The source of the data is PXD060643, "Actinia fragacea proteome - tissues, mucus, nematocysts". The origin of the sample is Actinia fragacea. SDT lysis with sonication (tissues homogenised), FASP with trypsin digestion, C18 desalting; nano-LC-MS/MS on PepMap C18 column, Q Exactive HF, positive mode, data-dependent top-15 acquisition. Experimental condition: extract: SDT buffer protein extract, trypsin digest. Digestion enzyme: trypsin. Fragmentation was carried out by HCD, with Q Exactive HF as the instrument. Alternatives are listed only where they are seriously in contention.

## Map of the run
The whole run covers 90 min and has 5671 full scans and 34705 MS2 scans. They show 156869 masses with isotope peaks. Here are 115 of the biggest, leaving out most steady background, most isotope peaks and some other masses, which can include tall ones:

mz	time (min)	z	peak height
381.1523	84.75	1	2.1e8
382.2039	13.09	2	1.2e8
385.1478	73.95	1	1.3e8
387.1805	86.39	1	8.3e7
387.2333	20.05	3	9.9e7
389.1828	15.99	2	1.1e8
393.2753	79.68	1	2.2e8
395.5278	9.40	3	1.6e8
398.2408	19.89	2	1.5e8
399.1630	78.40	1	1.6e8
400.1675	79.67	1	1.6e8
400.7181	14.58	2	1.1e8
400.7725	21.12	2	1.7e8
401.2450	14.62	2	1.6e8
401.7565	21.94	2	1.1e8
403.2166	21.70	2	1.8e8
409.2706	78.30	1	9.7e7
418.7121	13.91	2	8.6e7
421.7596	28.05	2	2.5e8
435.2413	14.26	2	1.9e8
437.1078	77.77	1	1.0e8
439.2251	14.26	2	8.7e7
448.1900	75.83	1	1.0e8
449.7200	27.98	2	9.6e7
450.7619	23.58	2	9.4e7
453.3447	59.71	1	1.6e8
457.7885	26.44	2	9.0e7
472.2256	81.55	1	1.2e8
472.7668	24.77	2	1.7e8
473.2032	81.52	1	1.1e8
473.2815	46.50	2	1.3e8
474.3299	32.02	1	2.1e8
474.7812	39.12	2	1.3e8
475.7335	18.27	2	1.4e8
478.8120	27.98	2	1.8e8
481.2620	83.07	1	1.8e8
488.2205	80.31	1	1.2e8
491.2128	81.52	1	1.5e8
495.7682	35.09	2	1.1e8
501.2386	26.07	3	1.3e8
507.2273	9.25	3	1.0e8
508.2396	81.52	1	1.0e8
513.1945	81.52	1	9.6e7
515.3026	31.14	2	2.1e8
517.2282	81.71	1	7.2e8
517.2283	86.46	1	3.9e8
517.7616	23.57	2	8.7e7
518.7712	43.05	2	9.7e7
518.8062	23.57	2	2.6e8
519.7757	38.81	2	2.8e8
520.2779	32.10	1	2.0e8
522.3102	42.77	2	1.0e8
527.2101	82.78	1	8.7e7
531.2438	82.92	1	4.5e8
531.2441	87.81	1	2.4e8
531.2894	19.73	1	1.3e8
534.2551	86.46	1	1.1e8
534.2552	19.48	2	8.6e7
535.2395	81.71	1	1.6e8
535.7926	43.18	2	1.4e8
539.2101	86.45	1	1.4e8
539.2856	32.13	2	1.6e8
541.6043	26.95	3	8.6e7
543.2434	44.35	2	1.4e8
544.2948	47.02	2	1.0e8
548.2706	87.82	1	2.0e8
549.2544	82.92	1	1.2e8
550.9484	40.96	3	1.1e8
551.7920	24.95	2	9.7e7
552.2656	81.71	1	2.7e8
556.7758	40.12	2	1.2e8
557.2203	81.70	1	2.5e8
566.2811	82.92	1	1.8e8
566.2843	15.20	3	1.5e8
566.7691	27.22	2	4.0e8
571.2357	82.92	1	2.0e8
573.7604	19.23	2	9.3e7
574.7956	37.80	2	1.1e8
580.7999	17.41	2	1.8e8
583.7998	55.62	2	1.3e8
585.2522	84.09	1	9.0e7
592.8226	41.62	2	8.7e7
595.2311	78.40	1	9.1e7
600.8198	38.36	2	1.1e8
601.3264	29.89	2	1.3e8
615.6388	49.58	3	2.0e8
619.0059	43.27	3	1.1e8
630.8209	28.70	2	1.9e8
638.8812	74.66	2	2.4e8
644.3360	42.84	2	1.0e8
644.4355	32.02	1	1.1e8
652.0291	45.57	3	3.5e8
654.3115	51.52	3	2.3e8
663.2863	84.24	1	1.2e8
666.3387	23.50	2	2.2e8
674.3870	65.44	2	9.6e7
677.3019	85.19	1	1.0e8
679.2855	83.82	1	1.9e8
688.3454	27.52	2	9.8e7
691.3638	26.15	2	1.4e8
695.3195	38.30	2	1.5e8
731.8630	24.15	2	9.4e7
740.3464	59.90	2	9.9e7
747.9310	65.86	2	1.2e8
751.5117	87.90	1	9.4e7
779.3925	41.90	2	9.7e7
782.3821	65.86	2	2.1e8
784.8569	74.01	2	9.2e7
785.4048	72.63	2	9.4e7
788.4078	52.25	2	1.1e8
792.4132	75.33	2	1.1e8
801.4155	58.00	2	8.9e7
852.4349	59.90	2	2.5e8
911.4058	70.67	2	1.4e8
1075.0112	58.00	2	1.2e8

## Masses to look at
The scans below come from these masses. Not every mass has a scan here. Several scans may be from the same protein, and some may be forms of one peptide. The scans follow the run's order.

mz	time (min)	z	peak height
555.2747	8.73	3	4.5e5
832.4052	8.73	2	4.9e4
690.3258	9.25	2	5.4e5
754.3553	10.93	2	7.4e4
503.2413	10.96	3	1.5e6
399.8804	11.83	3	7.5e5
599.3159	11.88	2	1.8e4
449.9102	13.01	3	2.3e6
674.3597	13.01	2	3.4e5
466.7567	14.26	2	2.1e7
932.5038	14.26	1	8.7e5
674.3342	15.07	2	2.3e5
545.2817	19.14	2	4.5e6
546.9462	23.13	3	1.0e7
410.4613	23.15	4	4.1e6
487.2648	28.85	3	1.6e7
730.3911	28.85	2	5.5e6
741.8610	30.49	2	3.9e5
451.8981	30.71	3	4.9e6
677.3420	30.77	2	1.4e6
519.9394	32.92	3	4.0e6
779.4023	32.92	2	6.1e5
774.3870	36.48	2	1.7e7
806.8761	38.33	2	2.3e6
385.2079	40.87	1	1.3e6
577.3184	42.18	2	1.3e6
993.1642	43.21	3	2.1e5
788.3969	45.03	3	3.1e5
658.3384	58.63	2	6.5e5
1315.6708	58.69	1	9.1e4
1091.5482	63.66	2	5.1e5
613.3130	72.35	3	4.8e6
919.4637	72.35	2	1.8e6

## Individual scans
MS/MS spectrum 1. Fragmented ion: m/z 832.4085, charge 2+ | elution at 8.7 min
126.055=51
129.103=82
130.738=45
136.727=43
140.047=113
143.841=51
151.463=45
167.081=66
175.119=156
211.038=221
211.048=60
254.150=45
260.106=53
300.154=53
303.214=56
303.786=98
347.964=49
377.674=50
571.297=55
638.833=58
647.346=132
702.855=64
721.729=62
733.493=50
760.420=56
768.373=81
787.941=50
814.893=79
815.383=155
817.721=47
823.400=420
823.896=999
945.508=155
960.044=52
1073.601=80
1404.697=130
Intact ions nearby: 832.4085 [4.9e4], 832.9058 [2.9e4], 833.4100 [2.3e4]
Match: QMESDKNAISQEKR
Estimated confidence: confident, 99%
Annotated peaks: 823.896 = parent-NH3^2+, 823.400 = parent-H2O^2+, 175.119 = y1, 945.508 = y8, 647.346 = y5, 1404.697 = y12, 768.373 = y13^2+, 1073.601 = y9, 702.855 = y12^2+, 760.420 = y6, 303.214 = y2, 260.106 = b2

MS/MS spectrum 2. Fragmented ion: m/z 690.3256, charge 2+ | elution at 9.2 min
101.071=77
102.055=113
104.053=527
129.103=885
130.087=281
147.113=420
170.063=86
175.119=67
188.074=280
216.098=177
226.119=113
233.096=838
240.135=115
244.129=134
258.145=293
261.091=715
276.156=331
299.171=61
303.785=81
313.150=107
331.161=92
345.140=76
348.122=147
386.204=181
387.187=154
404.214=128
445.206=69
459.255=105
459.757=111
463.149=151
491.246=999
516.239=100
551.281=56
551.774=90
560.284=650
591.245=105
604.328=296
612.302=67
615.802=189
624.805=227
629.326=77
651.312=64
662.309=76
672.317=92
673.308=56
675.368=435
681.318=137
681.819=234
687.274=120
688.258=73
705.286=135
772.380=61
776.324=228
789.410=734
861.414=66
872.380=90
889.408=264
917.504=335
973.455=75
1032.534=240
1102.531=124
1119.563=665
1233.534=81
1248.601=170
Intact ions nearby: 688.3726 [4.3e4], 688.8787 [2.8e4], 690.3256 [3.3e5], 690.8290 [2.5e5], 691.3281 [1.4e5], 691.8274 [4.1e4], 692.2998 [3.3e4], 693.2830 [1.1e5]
Match: MESDKNAISQEK
Estimated confidence: confident, 99%
Annotated peaks: 491.246 = y4, 129.103 = y1-H2O, 233.096 = a2, 789.410 = y7, 261.091 = b2, 1119.563 = y10, 560.284 = y10^2+, 104.053 = immonium M, 675.368 = y6, 147.113 = y1, 917.504 = y8, 276.156 = y2, 604.328 = y5, 258.145 = y2-H2O, 130.087 = y1-NH3, 889.408 = b8, 1032.534 = y9, 681.819 = parent-NH3^2+, 776.324 = b7, 624.805 = y11^2+, 615.802 = y11-H2O^2+, 386.204 = y3-H2O, 216.098 = SQ internal, 1248.601 = y11, 387.187 = y3-NH3, 463.149 = b4, 348.122 = b3, 681.318 = parent-H2O^2+, 705.286 = b6, 244.129 = DK internal, 404.214 = y3, 1102.531 = y10-NH3, 687.274 = b6-H2O, 102.055 = immonium E, 459.757 = y8^2+ 13C, 313.150 = SDK-H2O internal, 459.255 = y8^2+, 591.245 = b5, 331.161 = SDK internal, 551.774 = y10-NH3^2+, 872.380 = b8-NH3, 1233.534 = b11, 101.071 = immonium Q, 345.140 = SQE internal, 688.258 = b6-NH3, 445.206 = b8^2+, 861.414 = a8, 299.171 = NAI internal, 772.380 = y7-NH3, 551.281 = y10-H2O^2+

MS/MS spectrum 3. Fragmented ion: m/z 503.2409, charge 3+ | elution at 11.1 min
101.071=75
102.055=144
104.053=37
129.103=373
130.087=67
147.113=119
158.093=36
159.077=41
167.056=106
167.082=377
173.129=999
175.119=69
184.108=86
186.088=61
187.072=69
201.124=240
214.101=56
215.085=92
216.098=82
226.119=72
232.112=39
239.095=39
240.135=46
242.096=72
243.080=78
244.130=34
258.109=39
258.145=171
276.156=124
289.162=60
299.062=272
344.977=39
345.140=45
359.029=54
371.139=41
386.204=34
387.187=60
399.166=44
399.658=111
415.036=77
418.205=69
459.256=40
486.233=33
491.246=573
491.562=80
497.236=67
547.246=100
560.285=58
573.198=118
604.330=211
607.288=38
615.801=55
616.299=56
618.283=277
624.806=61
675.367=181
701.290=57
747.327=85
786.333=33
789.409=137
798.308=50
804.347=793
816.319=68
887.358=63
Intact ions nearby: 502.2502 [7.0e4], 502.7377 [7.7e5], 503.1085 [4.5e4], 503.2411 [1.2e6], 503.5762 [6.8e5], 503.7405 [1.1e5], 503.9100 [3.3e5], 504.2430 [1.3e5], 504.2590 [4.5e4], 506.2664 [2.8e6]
Against scan 2, the neutral mass is about 128.06 Da heavier. The peaks in common include scan 2's y2, y4, y5, y6, y7, y8^2+, y10^2+ and y11^2+.
Match: QMESDKNAISQEK
Estimated confidence: confident, 99%
Annotated peaks: 491.246 = y4, 129.103 = y1-H2O, 604.330 = y5, 675.367 = y6, 258.145 = y2-H2O, 102.055 = immonium E, 789.409 = y7, 276.156 = y2, 147.113 = y1, 573.198 = b5-H2O, 243.080 = b2-NH3, 101.071 = a1, 242.096 = b2-H2O, 816.319 = b7-NH3, 130.087 = y1-NH3, 497.236 = parent-H2O^3+, 887.358 = b8-NH3, 624.806 = y11^2+, 387.187 = y3-NH3, 560.285 = y10^2+, 701.290 = b6-H2O, 616.299 = y11-NH3^2+, 615.801 = y11-H2O^2+, 345.140 = SQE internal, 371.139 = b3-H2O, 459.256 = y8^2+, 232.112 = a2, 104.053 = immonium M, 386.204 = y3-H2O

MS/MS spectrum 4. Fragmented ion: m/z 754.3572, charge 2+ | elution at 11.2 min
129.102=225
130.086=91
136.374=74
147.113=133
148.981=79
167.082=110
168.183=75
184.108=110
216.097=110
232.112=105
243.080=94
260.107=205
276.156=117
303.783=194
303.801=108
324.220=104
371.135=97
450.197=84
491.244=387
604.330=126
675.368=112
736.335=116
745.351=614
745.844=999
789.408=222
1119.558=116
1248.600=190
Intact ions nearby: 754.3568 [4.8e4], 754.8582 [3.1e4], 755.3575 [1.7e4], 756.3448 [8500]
The same neutral mass as scan 3, at another charge and at about the same time. The peaks in common include that scan's y1, y2, y4, y5, y6 and y7.
Match: QMESDKNAISQEK
Estimated confidence: confident, 99%
Annotated peaks: 745.844 = parent-NH3^2+, 745.351 = parent-H2O^2+, 491.244 = y4, 129.102 = y1-H2O, 789.408 = y7, 260.107 = b2, 1248.600 = y11, 147.113 = y1, 604.330 = y5, 276.156 = y2, 1119.558 = y10, 675.368 = y6, 216.097 = SQ internal, 232.112 = a2, 371.135 = b3-H2O, 243.080 = b2-NH3, 130.086 = y1-NH3

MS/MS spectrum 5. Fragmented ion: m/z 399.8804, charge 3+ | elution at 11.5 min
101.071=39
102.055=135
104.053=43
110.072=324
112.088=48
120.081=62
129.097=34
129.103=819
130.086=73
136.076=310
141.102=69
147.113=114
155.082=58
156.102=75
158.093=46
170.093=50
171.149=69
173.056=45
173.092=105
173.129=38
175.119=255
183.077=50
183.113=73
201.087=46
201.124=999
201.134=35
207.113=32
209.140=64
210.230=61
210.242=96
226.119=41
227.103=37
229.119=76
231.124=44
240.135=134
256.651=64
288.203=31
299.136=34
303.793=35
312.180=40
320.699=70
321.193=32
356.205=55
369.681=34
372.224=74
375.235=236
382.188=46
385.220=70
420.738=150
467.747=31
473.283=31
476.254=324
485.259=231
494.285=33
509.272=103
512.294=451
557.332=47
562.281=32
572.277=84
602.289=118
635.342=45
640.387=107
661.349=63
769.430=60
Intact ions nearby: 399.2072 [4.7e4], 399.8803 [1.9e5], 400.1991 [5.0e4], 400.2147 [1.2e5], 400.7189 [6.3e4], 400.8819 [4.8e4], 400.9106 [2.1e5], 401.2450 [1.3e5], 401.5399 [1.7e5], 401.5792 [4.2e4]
Match: DIEAEKHSIR
Estimated confidence: confident, 99%
Annotated peaks: 201.124 = a2, 512.294 = y4, 110.072 = immonium H, 476.254 = y8-H2O^2+, 175.119 = y1, 375.235 = y3, 485.259 = y8^2+, 420.738 = y7^2+, 102.055 = immonium E, 640.387 = y5, 173.092 = EA-CO internal, 229.119 = b2, 385.220 = y6^2+, 320.699 = y5^2+, 256.651 = y4^2+, 769.430 = y6, 183.077 = EA-H2O internal, 112.088 = immonium R-NH3, 201.087 = EA internal, 158.093 = y1-NH3, 494.285 = y4-H2O, 288.203 = y2

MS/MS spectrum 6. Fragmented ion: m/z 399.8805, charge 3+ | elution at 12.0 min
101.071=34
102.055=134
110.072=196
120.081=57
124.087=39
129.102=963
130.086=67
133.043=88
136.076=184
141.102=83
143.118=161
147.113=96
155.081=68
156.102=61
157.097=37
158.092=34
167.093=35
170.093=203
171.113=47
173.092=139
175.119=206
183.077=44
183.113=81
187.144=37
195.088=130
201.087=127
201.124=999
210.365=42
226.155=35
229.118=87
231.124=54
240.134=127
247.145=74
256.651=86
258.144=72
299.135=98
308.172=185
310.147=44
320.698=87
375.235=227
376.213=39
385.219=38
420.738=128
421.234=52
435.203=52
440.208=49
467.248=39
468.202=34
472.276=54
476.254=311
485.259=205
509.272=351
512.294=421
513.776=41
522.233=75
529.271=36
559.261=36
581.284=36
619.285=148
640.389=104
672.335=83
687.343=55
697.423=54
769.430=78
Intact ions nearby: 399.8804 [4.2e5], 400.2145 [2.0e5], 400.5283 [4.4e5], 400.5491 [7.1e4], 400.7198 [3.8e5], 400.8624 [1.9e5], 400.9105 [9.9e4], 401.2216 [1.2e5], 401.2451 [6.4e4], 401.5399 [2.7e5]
Same precursor as scan 5. Shared peaks include scan 5's y4, y4^2+, y5, y5^2+, y6, y6^2+, y7^2+ and y8^2+.
Match: DIEAEKHSIR
Estimated confidence: confident, 99%
Annotated peaks: 201.124 = a2, 512.294 = y4, 476.254 = y8-H2O^2+, 375.235 = y3, 175.119 = y1, 485.259 = y8^2+, 110.072 = immonium H, 173.092 = EA-CO internal, 102.055 = immonium E, 420.738 = y7^2+, 201.087 = EA internal, 240.134 = EK-H2O internal, 640.389 = y5, 229.118 = b2, 320.698 = y5^2+, 256.651 = y4^2+, 769.430 = y6, 258.144 = EK internal, 183.077 = EA-H2O internal, 376.213 = y6-H2O^2+, 385.219 = y6^2+, 158.092 = y1-NH3

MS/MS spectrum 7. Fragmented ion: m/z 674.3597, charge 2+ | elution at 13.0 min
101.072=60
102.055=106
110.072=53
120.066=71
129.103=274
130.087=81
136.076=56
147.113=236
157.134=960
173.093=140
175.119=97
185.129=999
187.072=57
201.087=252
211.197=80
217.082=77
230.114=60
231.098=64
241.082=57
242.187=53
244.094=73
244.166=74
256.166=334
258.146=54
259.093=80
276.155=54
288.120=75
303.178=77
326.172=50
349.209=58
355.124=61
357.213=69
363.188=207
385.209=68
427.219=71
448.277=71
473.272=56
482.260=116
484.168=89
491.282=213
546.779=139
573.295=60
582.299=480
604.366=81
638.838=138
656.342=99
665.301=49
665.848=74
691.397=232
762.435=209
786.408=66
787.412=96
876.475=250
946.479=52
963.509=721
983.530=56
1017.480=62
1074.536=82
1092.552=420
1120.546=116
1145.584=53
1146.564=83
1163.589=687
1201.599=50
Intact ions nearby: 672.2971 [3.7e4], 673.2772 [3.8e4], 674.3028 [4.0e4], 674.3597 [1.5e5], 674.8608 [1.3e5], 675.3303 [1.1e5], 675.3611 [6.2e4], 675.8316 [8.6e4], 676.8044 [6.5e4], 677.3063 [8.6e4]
Match: ALAESNASLKSEK
Estimated confidence: confident, 99%
Annotated peaks: 185.129 = b2, 157.134 = a2, 963.509 = y9, 1163.589 = y11, 582.299 = y11^2+, 1092.552 = y10, 256.166 = b3, 129.103 = y1-H2O, 201.087 = AE internal, 876.475 = y8, 147.113 = y1, 691.397 = y6, 491.282 = y4, 762.435 = y7, 363.188 = y3, 173.093 = AE-CO internal, 546.779 = y10^2+, 638.838 = y12^2+, 482.260 = y9^2+, 102.055 = immonium E, 1146.564 = y11-NH3, 1074.536 = y10-H2O, 130.087 = y1-NH3, 604.366 = y5, 217.082 = ES internal, 288.120 = AES internal, 665.848 = parent-NH3^2+, 357.213 = a4, 385.209 = b4, 573.295 = y11-H2O^2+, 473.272 = y4-H2O, 276.155 = y2, 258.146 = y2-H2O, 242.187 = LK internal, 1145.584 = y11-H2O, 946.479 = y9-NH3, 1201.599 = b12

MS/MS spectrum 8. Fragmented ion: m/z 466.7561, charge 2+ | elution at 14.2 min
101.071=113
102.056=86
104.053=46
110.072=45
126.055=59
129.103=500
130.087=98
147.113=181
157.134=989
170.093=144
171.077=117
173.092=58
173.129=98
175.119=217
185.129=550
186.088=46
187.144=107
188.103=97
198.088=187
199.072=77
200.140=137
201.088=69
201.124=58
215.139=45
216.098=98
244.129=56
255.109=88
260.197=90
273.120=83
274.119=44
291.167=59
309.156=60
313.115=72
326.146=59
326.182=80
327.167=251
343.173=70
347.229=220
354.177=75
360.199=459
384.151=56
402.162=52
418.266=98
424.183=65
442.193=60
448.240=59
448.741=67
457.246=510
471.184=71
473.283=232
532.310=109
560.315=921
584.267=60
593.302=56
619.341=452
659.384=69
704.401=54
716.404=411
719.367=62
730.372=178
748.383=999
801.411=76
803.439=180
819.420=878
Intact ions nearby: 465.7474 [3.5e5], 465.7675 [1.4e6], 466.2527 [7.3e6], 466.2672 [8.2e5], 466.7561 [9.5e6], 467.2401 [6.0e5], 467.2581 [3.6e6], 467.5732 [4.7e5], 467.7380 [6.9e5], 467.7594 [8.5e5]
Compared with scan 7, the neutral mass is about 415.21 Da lighter. Shared peaks include that scan's y1. Moved by the same mass: that scan's y7 to 347.229 (y3 here), y11 to 748.383 (y7 here).
Match: LAESNASLK
Estimated confidence: confident, 99%
Annotated peaks: 748.383 = y7, 157.134 = a2, 819.420 = y8, 185.129 = b2, 129.103 = y1-H2O, 619.341 = y6, 347.229 = y3, 147.113 = y1, 730.372 = y7-H2O, 532.310 = y5, 130.087 = y1-NH3, 418.266 = y4, 260.197 = y2, 255.109 = SNA-H2O internal, 102.056 = immonium E, 273.120 = SNA internal, 801.411 = y8-H2O, 201.088 = AE internal, 201.124 = y4-NH3^2+, 173.092 = AE-CO internal, 402.162 = AESN internal, 186.088 = NA internal

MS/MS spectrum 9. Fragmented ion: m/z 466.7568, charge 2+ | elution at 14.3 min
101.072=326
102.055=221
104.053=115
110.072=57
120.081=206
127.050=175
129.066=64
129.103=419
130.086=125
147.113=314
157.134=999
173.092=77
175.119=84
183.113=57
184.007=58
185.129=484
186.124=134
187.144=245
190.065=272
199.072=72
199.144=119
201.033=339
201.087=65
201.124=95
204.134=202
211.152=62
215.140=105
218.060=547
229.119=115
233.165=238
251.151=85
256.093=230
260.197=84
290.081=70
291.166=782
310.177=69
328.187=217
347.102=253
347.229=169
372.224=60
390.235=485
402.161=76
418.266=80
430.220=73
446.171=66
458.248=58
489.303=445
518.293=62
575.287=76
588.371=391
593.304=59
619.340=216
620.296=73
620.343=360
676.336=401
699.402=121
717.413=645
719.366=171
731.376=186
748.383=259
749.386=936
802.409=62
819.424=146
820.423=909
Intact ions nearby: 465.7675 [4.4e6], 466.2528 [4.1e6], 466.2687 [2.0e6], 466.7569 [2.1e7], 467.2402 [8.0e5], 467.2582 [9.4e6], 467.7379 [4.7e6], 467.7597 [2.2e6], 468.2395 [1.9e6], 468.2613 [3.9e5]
Same precursor as scan 8 and at about the same time. The peaks in common include scan 8's b2, y1, y2, y3, y4, y6, y7 and y8.
Match: LAESNASLK
Estimated confidence: confident, 99%
Annotated peaks: 157.134 = a2, 185.129 = b2, 129.103 = y1-H2O, 147.113 = y1, 748.383 = y7, 102.055 = immonium E, 619.340 = y6, 347.229 = y3, 819.424 = y8, 130.086 = y1-NH3, 201.124 = y4-NH3^2+, 260.197 = y2, 418.266 = y4, 402.161 = AESN internal, 310.177 = y6^2+, 458.248 = parent-NH3^2+

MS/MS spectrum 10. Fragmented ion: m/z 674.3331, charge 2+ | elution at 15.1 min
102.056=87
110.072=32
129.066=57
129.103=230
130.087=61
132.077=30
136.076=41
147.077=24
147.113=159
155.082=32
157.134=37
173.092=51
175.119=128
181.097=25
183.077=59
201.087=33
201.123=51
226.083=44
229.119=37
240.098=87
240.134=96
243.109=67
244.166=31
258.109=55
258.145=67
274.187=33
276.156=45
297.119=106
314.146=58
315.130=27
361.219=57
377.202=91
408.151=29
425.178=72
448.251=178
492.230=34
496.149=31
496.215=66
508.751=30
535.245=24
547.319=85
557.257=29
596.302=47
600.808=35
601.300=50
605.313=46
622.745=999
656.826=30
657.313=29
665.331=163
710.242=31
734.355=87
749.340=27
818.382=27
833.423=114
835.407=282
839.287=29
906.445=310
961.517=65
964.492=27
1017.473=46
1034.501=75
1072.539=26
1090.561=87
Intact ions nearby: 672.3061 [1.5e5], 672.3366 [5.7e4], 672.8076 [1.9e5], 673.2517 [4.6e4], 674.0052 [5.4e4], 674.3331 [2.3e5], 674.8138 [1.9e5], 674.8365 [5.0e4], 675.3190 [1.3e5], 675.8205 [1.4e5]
Match: EQEKVELDTEK
Estimated confidence: confident, 99%
Annotated peaks: 129.103 = y1-H2O, 665.331 = parent-H2O^2+, 147.113 = y1, 833.423 = y7, 377.202 = y3, 734.355 = y6, 1090.561 = y9, 102.056 = a1, 240.098 = b2-H2O, 258.145 = y2-H2O, 961.517 = y8, 130.087 = y1-NH3, 258.109 = b2, 601.300 = y10-NH3^2+, 596.302 = b5-H2O, 605.313 = y5, 276.156 = y2, 600.808 = y10-H2O^2+, 492.230 = y4

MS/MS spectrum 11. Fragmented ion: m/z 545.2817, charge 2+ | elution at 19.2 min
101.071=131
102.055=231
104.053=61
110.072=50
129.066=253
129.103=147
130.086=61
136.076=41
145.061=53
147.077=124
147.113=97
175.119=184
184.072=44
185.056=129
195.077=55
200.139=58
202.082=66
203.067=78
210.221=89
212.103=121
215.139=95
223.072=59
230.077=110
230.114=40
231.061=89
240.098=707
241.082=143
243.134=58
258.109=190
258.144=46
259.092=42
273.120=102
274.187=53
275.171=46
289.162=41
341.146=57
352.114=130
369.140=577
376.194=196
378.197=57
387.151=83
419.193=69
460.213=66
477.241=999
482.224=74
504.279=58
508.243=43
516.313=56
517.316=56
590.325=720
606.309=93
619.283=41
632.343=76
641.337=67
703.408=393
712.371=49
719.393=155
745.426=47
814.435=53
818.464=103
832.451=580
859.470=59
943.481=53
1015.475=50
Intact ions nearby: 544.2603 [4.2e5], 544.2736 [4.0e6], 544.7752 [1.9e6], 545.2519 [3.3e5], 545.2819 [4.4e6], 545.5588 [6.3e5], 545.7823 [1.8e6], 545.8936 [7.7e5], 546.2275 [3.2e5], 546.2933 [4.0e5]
Match: EQELITSNR
Estimated confidence: confident, 99%
Annotated peaks: 477.241 = y4, 590.325 = y5, 240.098 = b2-H2O, 832.451 = y7, 369.140 = b3-H2O, 703.408 = y6, 102.055 = a1, 376.194 = y3, 258.109 = b2, 175.119 = y1, 241.082 = b2-NH3, 101.071 = immonium Q, 215.139 = IT internal, 387.151 = b3, 482.224 = b4-H2O, 202.082 = SN internal, 460.213 = y4-NH3, 243.134 = EL internal, 814.435 = y7-H2O, 943.481 = y8-NH3, 184.072 = SN-H2O internal, 289.162 = y2, 230.114 = a2

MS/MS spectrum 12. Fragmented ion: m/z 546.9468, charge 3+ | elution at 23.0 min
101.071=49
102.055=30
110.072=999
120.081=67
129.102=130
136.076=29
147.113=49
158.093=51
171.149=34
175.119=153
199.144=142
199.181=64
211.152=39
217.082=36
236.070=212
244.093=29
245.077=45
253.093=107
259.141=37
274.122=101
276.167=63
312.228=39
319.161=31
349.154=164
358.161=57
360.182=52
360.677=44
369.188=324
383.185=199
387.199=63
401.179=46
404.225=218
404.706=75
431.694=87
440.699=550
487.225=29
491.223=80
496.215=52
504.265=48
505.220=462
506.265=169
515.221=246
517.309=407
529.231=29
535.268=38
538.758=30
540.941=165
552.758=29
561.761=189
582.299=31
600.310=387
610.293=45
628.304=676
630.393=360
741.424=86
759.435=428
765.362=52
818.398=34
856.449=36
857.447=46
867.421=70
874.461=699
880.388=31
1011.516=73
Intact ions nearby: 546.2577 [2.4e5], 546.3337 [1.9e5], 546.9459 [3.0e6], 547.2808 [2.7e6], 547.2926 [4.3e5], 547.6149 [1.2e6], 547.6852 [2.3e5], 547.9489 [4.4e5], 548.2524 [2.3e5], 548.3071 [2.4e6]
Match: ERDNLHDELIQTR
Estimated confidence: confident, 99%
Annotated peaks: 110.072 = immonium H, 874.461 = y7, 628.304 = b5, 440.699 = b7^2+, 505.220 = b8^2+, 759.435 = y6, 517.309 = y4, 600.310 = a5, 630.393 = y5, 515.221 = b4, 404.225 = y3, 383.185 = b6^2+, 561.761 = b9^2+, 506.265 = y8^2+, 540.941 = parent-H2O^3+, 175.119 = y1, 253.093 = HD internal, 431.694 = b7-H2O^2+, 741.424 = y6-H2O, 1011.516 = y8, 276.167 = y2, 387.199 = y3-NH3, 358.161 = DEL internal, 765.362 = b6, 496.215 = b8-H2O^2+, 158.093 = y1-NH3, 101.071 = immonium Q, 401.179 = b3, 610.293 = b5-H2O, 245.077 = DE internal, 259.141 = y2-NH3, 856.449 = y7-H2O, 217.082 = DE-CO internal, 880.388 = b7, 102.055 = a1, 552.758 = b9-H2O^2+, 487.225 = a4

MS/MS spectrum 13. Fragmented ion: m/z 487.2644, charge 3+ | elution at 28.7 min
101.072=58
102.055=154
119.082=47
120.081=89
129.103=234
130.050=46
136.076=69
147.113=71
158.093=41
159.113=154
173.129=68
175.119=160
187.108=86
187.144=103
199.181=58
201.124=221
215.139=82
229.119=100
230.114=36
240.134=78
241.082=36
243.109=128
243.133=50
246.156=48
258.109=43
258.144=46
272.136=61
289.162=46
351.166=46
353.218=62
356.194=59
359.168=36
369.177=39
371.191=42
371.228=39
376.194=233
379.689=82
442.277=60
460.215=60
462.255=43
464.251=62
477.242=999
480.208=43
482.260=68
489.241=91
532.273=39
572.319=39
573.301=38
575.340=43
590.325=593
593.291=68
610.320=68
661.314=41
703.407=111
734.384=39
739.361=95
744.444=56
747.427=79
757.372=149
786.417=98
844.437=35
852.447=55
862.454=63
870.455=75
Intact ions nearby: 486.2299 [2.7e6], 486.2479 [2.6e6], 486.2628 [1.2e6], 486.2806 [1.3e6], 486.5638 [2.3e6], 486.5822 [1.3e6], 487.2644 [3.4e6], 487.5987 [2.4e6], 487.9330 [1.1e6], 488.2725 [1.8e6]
Against scan 11, this peptide measures about 370.22 Da heavier. Shared peaks include that scan's y1, y2, y3, y4, y5 and y6. Shifted by that mass: that scan's b3 to 757.372 (b6 here).
Match: EKLEQELITSNR
Estimated confidence: confident, 99%
Annotated peaks: 477.242 = y4, 590.325 = y5, 376.194 = y3, 175.119 = y1, 102.055 = a1, 757.372 = b6, 703.407 = y6, 187.144 = IT-CO internal, 739.361 = b6-H2O, 215.139 = IT internal, 240.134 = b2-H2O, 870.455 = b7, 610.320 = b5-H2O, 482.260 = b4-H2O, 353.218 = b3-H2O, 272.136 = y2-NH3, 460.215 = y4-NH3, 101.072 = immonium Q, 852.447 = b7-H2O, 243.133 = LE internal, 289.162 = y2, 258.144 = b2, 258.109 = EQ internal, 371.191 = LEQ internal, 158.093 = y1-NH3, 572.319 = y5-H2O, 371.228 = b3, 573.301 = y5-NH3, 230.114 = EQ-CO internal, 359.168 = y3-NH3

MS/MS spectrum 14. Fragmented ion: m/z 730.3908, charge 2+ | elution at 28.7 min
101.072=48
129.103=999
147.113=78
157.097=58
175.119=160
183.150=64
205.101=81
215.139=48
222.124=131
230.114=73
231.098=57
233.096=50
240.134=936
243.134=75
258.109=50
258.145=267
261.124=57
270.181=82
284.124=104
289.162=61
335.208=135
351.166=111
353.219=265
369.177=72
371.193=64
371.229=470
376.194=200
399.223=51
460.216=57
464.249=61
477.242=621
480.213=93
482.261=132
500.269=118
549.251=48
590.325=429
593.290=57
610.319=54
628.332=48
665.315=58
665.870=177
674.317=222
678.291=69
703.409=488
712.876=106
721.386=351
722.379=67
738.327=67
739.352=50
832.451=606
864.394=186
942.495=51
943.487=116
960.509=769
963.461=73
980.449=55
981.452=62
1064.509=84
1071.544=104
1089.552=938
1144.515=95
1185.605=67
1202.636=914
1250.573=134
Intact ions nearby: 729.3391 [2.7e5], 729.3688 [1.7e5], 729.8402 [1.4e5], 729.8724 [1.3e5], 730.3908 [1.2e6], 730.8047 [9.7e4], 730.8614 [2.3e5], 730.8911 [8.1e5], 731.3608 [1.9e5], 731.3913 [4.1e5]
Same neutral mass as scan 13, in a different charge state and at about the same time. Recurring here: that scan's b2, b3, y1, y2, y3, y4, y5 and y6.
Match: EKLEQELITSNR
Estimated confidence: confident, 99%
Annotated peaks: 1089.552 = y9, 240.134 = b2-H2O, 1202.636 = y10, 960.509 = y8, 477.242 = y4, 832.451 = y7, 703.409 = y6, 371.229 = b3, 590.325 = y5, 721.386 = parent-H2O^2+, 258.145 = b2, 353.219 = b3-H2O, 376.194 = y3, 665.870 = y11^2+, 175.119 = y1, 482.261 = b4-H2O, 500.269 = b4, 943.487 = y8-NH3, 1071.544 = y9-H2O, 243.134 = LE internal, 230.114 = EQ-CO internal, 1185.605 = y10-NH3, 371.193 = LEQ internal, 289.162 = y2, 460.216 = y4-NH3, 610.319 = b5-H2O, 942.495 = y8-H2O, 258.109 = EQ internal, 215.139 = IT internal, 101.072 = immonium Q, 628.332 = b5

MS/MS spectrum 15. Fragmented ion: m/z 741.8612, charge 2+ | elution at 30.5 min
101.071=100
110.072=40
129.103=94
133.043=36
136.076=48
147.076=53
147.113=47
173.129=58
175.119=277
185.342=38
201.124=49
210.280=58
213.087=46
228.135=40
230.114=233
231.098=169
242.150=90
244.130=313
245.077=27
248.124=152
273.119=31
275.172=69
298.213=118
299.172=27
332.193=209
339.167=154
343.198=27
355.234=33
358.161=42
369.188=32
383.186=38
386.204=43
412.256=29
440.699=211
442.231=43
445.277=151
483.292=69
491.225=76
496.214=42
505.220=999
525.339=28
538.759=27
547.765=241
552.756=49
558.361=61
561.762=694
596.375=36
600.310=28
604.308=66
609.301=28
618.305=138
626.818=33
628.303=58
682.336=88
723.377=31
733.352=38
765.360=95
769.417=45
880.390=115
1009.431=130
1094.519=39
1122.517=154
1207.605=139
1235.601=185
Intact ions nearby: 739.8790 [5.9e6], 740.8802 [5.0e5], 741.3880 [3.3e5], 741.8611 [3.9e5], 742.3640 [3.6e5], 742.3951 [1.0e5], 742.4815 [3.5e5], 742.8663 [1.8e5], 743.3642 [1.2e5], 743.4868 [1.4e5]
Against scan 12, this peptide measures about 156.11 Da lighter. Recurring here: scan 12's b5, b6, b6^2+, b7, b7^2+, b8^2+ and b9^2+.
Match: ERDNLHDELIQT
Estimated confidence: confident, 98%
Annotated peaks: 505.220 = b8^2+, 561.762 = b9^2+, 230.114 = y2-H2O, 440.699 = b7^2+, 1235.601 = b10, 231.098 = y2-NH3, 1122.517 = b9, 248.124 = y2, 1207.605 = a10, 618.305 = b10^2+, 1009.431 = b8, 880.390 = b7, 101.071 = immonium Q, 765.360 = b6, 242.150 = IQ internal, 682.336 = b11^2+, 628.303 = b5, 552.756 = b9-H2O^2+, 358.161 = DEL internal, 496.214 = b8-H2O^2+, 228.135 = NL internal, 110.072 = immonium H, 1094.519 = a9, 383.186 = b6^2+, 733.352 = parent-NH3^2+, 355.234 = LIQ internal, 600.310 = a5, 609.301 = b10-H2O^2+, 245.077 = DE internal, 343.198 = y3-H2O

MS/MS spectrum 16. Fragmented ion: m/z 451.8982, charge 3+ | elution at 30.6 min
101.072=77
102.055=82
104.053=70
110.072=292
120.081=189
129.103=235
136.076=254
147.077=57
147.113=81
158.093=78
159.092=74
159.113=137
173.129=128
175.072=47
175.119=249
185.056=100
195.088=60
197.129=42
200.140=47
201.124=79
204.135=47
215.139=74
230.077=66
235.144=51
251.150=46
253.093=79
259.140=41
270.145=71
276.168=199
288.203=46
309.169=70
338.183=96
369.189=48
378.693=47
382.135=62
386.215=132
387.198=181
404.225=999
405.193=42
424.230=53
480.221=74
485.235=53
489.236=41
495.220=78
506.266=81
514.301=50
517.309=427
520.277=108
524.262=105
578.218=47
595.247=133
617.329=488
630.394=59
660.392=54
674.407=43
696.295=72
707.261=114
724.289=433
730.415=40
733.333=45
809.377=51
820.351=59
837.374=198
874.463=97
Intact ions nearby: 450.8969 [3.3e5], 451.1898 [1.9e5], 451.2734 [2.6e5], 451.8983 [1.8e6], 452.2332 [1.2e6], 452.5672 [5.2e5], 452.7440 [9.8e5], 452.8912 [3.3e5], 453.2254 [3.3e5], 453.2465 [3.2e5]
Compared with scan 12, the neutral mass is about 285.15 Da lighter. Recurring here: scan 12's y1, y2, y3, y4, y5, y7 and y8^2+. Moved by the same mass: scan 12's b4 to 230.077 (b2 here), b6 to 480.221 (b4 here), b7 to 595.247 (b5 here).
Match: DNLHDELIQTR
Estimated confidence: confident, 99%
Annotated peaks: 404.225 = y3, 724.289 = b6, 517.309 = y4, 110.072 = immonium H, 175.119 = y1, 276.168 = y2, 837.374 = b7, 387.198 = y3-NH3, 595.247 = b5, 386.215 = y3-H2O, 707.261 = b6-NH3, 874.463 = y7, 102.055 = immonium E, 506.266 = y8^2+, 253.093 = HD internal, 495.220 = LHDE internal, 158.093 = y1-NH3, 101.072 = immonium Q, 480.221 = b4, 696.295 = a6, 230.077 = b2, 382.135 = HDE internal, 820.351 = b7-NH3, 630.394 = y5, 809.377 = a7, 578.218 = b5-NH3, 251.150 = LH internal, 259.140 = y2-NH3

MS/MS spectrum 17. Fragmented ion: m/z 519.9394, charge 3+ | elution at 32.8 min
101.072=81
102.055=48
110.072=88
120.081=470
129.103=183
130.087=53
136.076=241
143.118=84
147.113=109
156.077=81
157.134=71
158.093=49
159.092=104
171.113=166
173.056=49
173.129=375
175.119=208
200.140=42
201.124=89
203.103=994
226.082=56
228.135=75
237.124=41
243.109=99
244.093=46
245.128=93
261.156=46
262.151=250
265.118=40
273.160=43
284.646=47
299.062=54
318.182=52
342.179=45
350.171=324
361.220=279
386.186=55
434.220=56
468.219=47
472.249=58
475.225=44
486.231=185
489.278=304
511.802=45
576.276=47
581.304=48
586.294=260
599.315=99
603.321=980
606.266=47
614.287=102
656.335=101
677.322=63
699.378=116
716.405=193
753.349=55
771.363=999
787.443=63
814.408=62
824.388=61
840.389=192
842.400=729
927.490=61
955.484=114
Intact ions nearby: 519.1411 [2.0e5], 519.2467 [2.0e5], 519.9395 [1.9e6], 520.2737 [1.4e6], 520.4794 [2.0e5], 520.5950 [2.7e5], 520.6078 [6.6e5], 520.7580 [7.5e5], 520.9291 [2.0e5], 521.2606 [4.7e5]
Match: ERAELGDALNQVSR
Estimated confidence: confident, 99%
Annotated peaks: 771.363 = b7, 603.321 = y5, 842.400 = b8, 489.278 = y4, 361.220 = y3, 586.294 = y5-NH3, 262.151 = y2, 175.119 = y1, 716.405 = y6, 486.231 = b4, 171.113 = LG internal, 699.378 = y6-NH3, 955.484 = b9, 656.335 = b6, 599.315 = b5, 243.109 = NQ internal, 245.128 = y2-NH3, 143.118 = LG-CO internal, 101.072 = immonium Q, 228.135 = LN internal, 787.443 = y7, 814.408 = a8, 927.490 = a9, 824.388 = b8-H2O, 472.249 = y4-NH3, 753.349 = b7-H2O, 386.186 = b7^2+, 158.093 = y1-NH3, 173.056 = GD internal, 102.055 = a1, 581.304 = b5-H2O, 468.219 = b4-H2O, 244.093 = GDA internal, 342.179 = NQV internal, 200.140 = LN-CO internal

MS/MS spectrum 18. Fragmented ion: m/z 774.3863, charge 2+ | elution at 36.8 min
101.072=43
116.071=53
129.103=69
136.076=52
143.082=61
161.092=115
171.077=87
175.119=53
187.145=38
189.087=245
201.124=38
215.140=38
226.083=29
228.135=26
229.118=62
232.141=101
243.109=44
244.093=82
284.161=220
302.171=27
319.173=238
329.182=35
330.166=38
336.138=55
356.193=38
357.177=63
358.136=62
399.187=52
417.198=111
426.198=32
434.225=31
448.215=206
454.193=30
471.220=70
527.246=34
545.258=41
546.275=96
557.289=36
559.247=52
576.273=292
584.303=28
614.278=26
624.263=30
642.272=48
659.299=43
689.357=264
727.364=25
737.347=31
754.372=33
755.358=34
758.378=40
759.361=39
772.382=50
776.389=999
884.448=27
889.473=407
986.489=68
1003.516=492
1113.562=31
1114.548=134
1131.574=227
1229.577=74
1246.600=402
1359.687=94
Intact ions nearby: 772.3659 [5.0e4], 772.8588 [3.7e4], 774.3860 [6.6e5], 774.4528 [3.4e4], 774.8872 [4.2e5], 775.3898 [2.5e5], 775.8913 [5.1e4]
Match: STLDQNLSLQESGR
Estimated confidence: confident, 99%
Annotated peaks: 776.389 = y7, 1003.516 = y9, 889.473 = y8, 1246.600 = y11, 576.273 = y5, 689.357 = y6, 189.087 = b2, 319.173 = y3, 1131.574 = y10, 284.161 = b3-H2O, 448.215 = y4, 1114.548 = y10-NH3, 161.092 = a2, 417.198 = b4, 232.141 = y2, 1359.687 = y12, 171.077 = b2-H2O, 244.093 = DQ internal, 471.220 = LDQN internal, 986.489 = y9-NH3, 357.177 = LDQ internal, 358.136 = DQN internal, 229.118 = LD internal, 175.119 = y1, 399.187 = b4-H2O, 559.247 = y5-NH3, 772.382 = b7, 642.272 = b6-NH3, 243.109 = QN internal, 101.072 = immonium Q, 659.299 = b6, 545.258 = b5, 758.378 = y7-H2O, 759.361 = y7-NH3, 330.166 = TLD internal, 201.124 = LS internal, 187.145 = TL-CO internal, 356.193 = QNL internal, 215.140 = TL internal, 557.289 = y10-H2O^2+, 329.182 = SLQ internal, 755.358 = b7-NH3, 527.246 = b5-H2O, 754.372 = b7-H2O, 1113.562 = y10-H2O, 302.171 = b3, 228.135 = NL internal

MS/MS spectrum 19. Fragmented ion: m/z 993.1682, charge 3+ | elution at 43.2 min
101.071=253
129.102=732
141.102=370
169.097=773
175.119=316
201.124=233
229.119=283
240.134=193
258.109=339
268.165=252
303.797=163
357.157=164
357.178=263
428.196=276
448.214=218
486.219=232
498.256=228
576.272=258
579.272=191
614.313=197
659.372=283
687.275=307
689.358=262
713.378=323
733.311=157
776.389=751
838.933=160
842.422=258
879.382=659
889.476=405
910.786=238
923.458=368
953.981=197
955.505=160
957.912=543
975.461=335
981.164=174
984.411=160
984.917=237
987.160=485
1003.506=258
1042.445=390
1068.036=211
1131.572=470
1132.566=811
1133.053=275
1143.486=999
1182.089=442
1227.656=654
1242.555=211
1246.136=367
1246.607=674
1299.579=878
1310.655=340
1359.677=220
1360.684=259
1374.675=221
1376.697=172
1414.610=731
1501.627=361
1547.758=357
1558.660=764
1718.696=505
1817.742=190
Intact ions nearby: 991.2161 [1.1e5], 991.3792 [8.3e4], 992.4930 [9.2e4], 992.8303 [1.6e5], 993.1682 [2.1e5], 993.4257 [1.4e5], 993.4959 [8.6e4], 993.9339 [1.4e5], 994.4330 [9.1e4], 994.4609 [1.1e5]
Match: VEQEKVELDTEKSTLDQNLSLQESGR selected as M+2
Estimated confidence: leaning, 80%
Other possibilities: VEQEKVELDTEKSTLDQ[Deamidated]NLSLQESGR selected as M+1, doubtful, 10%; VEQEKVELDTEKSTLDQN[Deamidated]LSLQESGR selected as M+1, doubtful, 5%
Annotated peaks (best match): 1132.566 = y10 13C, 776.389 = y7, 1246.607 = y11, 1131.572 = y10, 889.476 = y8, 1547.758 = y14, 713.378 = b6, 175.119 = y1, 229.119 = b2, 357.178 = b3, 689.358 = y6, 1360.684 = y12 13C, 576.272 = y5, 842.422 = b7, 1003.506 = y9, 101.071 = immonium Q, 201.124 = a2, 486.219 = b4, 1359.677 = y12, 448.214 = y4, 614.313 = b5, 955.505 = b8

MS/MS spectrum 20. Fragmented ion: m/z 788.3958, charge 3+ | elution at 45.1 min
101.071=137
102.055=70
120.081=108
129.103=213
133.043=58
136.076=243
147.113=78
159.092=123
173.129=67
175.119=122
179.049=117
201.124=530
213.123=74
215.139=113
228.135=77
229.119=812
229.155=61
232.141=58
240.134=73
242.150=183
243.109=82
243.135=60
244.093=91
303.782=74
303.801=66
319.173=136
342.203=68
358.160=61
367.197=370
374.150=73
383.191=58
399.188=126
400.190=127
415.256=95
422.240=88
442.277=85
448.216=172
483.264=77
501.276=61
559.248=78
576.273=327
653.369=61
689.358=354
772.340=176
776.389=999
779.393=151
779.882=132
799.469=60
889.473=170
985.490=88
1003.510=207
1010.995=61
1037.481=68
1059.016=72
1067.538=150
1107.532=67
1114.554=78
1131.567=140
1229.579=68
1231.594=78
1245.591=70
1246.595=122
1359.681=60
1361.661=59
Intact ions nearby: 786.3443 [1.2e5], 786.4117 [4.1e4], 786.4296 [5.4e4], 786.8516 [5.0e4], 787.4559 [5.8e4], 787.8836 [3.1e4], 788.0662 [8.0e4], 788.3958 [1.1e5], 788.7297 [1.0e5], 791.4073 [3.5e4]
Match: VELDTEKSTLDQNLSLQESGR selected as M+1
Estimated confidence: confident, 99%
Annotated peaks: 776.389 = y7, 229.119 = b2, 201.124 = a2, 689.358 = y6, 576.273 = y5, 242.150 = LQ internal, 448.216 = y4, 889.473 = y8, 1067.538 = y19^2+, 1131.567 = y10, 101.071 = immonium Q, 319.173 = y3, 1246.595 = y11, 175.119 = y1, 215.139 = TL internal, 244.093 = DQ internal, 985.490 = b9-H2O, 243.109 = QN internal, 1114.554 = y10-NH3, 559.248 = y5-NH3, 228.135 = NL internal, 1059.016 = y19-NH3^2+, 102.055 = immonium E, 1229.579 = y11-NH3, 342.203 = b3, 1010.995 = y18^2+, 358.160 = ELD internal, 243.135 = EL internal, 232.141 = y2

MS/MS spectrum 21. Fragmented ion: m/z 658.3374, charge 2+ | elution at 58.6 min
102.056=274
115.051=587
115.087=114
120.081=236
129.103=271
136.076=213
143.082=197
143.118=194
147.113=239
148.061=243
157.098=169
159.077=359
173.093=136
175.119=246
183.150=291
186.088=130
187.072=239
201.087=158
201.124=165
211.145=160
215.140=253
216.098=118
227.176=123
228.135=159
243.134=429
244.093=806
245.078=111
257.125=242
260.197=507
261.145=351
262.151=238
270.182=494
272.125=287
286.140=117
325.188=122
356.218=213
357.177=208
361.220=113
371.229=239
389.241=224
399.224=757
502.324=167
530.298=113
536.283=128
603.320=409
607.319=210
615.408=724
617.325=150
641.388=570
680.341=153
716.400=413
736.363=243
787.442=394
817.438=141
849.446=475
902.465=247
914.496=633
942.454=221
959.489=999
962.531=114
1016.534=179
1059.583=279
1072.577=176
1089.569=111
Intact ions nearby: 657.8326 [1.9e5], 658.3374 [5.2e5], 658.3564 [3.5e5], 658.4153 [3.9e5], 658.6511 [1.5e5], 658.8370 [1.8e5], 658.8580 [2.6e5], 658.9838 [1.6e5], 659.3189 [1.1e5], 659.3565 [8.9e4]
Compared with scan 17, this peptide measures about 242.14 Da lighter. Shared peaks include that scan's y1, y2, y3, y5, y6 and y7. Moved by the same mass: scan 17's b4 to 244.093 (b2 here), b5 to 357.177 (b3 here).
Match: [Carbamyl]-AELGDALNQVSR
Estimated confidence: fairly confident, 85%
Annotated peaks: 959.489 = y9, 244.093 = b2, 115.051 = b1, 716.400 = y6, 603.320 = y5, 787.442 = y7, 102.056 = immonium E, 902.465 = y8, 175.119 = y1, 262.151 = y2, 357.177 = b3, 1072.577 = y10, 216.098 = a2, 286.140 = LGD internal, 361.220 = y3

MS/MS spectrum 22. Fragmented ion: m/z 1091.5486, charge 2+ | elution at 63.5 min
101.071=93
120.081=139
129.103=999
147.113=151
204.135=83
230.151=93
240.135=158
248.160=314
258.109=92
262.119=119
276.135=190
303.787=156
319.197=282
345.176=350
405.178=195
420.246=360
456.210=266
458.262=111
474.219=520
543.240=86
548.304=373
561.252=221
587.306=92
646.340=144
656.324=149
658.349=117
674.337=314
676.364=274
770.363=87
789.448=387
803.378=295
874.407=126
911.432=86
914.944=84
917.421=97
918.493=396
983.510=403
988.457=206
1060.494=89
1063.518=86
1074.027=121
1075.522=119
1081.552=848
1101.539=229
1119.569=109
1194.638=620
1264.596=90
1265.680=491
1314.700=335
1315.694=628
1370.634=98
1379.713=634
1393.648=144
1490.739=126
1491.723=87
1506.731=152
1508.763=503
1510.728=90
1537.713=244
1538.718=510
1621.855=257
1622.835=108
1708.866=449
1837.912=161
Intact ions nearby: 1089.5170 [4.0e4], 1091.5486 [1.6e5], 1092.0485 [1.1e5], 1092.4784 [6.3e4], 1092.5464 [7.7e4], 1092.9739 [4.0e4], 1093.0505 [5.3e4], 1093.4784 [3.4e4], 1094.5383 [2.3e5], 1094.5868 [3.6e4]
Match: SEKESLENALYELQQTATK
Estimated confidence: confident, 99%
Annotated peaks: 129.103 = y1-H2O, 1081.552 = y9, 1379.713 = y12, 1194.638 = y10, 474.219 = b4, 1508.763 = y13, 1265.680 = y11, 1708.866 = y15, 983.510 = y17^2+, 918.493 = y8, 789.448 = y7, 548.304 = y5, 420.246 = y4, 345.176 = b3, 248.160 = y2, 674.337 = b6, 803.378 = b7, 319.197 = y3, 676.364 = y6, 456.210 = b4-H2O, 1621.855 = y14, 1101.539 = b10, 561.252 = b5, 988.457 = b9, 1837.912 = y16, 1506.731 = b13, 147.113 = y1, 656.324 = b6-H2O, 1393.648 = b12, 646.340 = a6, 1490.739 = y13-H2O, 658.349 = y6-H2O, 458.262 = KESL internal, 917.421 = b8, 101.071 = immonium Q, 230.151 = y2-H2O, 1264.596 = b11, 1491.723 = y13-NH3, 543.240 = b5-H2O

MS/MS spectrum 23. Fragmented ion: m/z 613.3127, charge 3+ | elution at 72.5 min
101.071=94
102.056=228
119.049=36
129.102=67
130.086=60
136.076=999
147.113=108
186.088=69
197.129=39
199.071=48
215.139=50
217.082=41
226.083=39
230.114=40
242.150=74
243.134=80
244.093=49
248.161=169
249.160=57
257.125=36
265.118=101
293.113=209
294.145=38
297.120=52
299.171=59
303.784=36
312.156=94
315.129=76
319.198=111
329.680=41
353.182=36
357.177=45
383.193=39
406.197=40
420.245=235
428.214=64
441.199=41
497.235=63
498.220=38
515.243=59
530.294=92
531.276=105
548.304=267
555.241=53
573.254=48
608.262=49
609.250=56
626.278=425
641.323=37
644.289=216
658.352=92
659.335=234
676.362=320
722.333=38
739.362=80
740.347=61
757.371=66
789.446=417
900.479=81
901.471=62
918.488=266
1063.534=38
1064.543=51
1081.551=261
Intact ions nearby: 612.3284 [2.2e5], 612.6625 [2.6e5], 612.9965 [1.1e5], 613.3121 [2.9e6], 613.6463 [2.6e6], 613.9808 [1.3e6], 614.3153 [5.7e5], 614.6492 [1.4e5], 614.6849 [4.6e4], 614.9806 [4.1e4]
Relative to scan 22, this peptide measures about 344.17 Da lighter. Recurring here: scan 22's y2, y3, y4, y5, y6, y7, y8 and y9. Shifted by that mass: that scan's b5 to 217.082 (b2 here), b8 to 573.254 (b5 here), b9 to 644.289 (b6 here), b10 to 757.371 (b7 here).
Match: ESLENALYELQQTATK
Estimated confidence: confident, 99%
Annotated peaks: 136.076 = immonium Y, 626.278 = b6-H2O, 789.446 = y7, 676.362 = y6, 548.304 = y5, 918.488 = y8, 1081.551 = y9, 420.245 = y4, 659.335 = y6-NH3, 102.056 = a1, 644.289 = b6, 293.113 = YE internal, 248.161 = y2, 319.198 = y3, 147.113 = y1, 531.276 = y5-NH3, 265.118 = YE-CO internal, 312.156 = b3-H2O, 101.071 = immonium Q, 530.294 = y5-H2O, 658.352 = y6-H2O, 900.479 = y8-H2O, 739.362 = b7-H2O, 243.134 = LE internal, 315.129 = ENA internal, 242.150 = LQ internal, 186.088 = NA internal, 129.102 = y1-H2O, 757.371 = b7, 428.214 = LENA internal, 901.471 = y8-NH3, 740.347 = b7-NH3, 130.086 = y1-NH3, 299.171 = NAL internal, 555.241 = b5-H2O, 297.120 = ENA-H2O internal, 215.139 = LE-CO internal, 244.093 = EN internal, 573.254 = b5, 199.071 = b2-H2O, 357.177 = LEN internal, 329.680 = y6-H2O^2+, 441.199 = b4-H2O, 217.082 = b2, 230.114 = QT internal, 406.197 = LYE internal, 226.083 = EN-H2O internal, 1063.534 = y9-H2O, 257.125 = QQ internal

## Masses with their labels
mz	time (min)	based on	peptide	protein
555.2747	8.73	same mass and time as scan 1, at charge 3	QMESDKNAISQEKR	Rootletin-like isoform X2 (A0A6P8HLA1)
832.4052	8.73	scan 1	QMESDKNAISQEKR	Rootletin-like isoform X2 (A0A6P8HLA1)
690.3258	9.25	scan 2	MESDKNAISQEK	Rootletin-like isoform X2 (A0A6P8HLA1)
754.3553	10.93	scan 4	QMESDKNAISQEK	Rootletin-like isoform X2 (A0A6P8HLA1)
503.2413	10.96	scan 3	QMESDKNAISQEK	Rootletin-like isoform X2 (A0A6P8HLA1)
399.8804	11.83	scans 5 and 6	DIEAEKHSIR	Rootletin-like isoform X2 (A0A6P8HLA1)
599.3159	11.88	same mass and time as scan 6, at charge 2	DIEAEKHSIR	Rootletin-like isoform X2 (A0A6P8HLA1)
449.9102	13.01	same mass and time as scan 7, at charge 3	ALAESNASLKSEK	Rootletin-like isoform X2 (A0A6P8HLA1)
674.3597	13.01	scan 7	ALAESNASLKSEK	Rootletin-like isoform X2 (A0A6P8HLA1)
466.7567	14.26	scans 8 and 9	LAESNASLK	Rootletin-like isoform X2 (A0A6P8HLA1)
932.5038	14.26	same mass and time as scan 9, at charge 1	LAESNASLK	Rootletin-like isoform X2 (A0A6P8HLA1)
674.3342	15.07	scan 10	EQEKVELDTEK	Rootletin-like isoform X2 (A0A6P8HLA1)
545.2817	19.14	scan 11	EQELITSNR	Rootletin-like isoform X2 (A0A6P8HLA1)
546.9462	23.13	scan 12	ERDNLHDELIQTR	Rootletin-like isoform X2 (A0A6P8HLA1)
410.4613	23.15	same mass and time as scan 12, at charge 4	ERDNLHDELIQTR	Rootletin-like isoform X2 (A0A6P8HLA1)
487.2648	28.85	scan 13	EKLEQELITSNR	Rootletin-like isoform X2 (A0A6P8HLA1)
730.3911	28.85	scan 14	EKLEQELITSNR	Rootletin-like isoform X2 (A0A6P8HLA1)
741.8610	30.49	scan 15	ERDNLHDELIQT	Rootletin-like isoform X2 (A0A6P8HLA1)
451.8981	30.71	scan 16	DNLHDELIQTR	Rootletin-like isoform X2 (A0A6P8HLA1)
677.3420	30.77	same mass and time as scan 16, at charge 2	DNLHDELIQTR	Rootletin-like isoform X2 (A0A6P8HLA1)
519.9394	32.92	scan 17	ERAELGDALNQVSR	Rootletin-like isoform X2 (A0A6P8HLA1)
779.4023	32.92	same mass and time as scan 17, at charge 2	ERAELGDALNQVSR	Rootletin-like isoform X2 (A0A6P8HLA1)
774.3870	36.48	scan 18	STLDQNLSLQESGR	Rootletin-like isoform X2 (A0A6P8HLA1)
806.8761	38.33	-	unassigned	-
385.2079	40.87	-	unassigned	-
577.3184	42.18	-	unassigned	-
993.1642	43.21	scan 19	VEQEKVELDTEKSTLDQNLSLQESGR selected as M+2 (uncertain)	Rootletin-like isoform X2 (A0A6P8HLA1)
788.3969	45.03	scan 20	VELDTEKSTLDQNLSLQESGR selected as M+1	Rootletin-like isoform X2 (A0A6P8HLA1)
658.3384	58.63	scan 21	[Carbamyl]-AELGDALNQVSR	Rootletin-like isoform X2 (A0A6P8HLA1)
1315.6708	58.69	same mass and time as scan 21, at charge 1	[Carbamyl]-AELGDALNQVSR	Rootletin-like isoform X2 (A0A6P8HLA1)
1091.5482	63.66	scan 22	SEKESLENALYELQQTATK	Rootletin-like isoform X2 (A0A6P8HLA1)
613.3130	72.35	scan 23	ESLENALYELQQTATK	Rootletin-like isoform X2 (A0A6P8HLA1)
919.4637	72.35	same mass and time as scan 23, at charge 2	ESLENALYELQQTATK	Rootletin-like isoform X2 (A0A6P8HLA1)

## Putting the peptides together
- Scans 1, 2, 3, 4, 5, 6, 7, 8, 9, 10, 11, 12, 13, 14, 15, 16, 17, 18, 19, 20, 21, 22 and 23: 19 peptides of Rootletin-like isoform X2 (LOC116290534, A0A6P8HLA1, Actinia tenebrosa). These scans cover residues 790-813, 819-883 and 923-951 of its 2150 residues.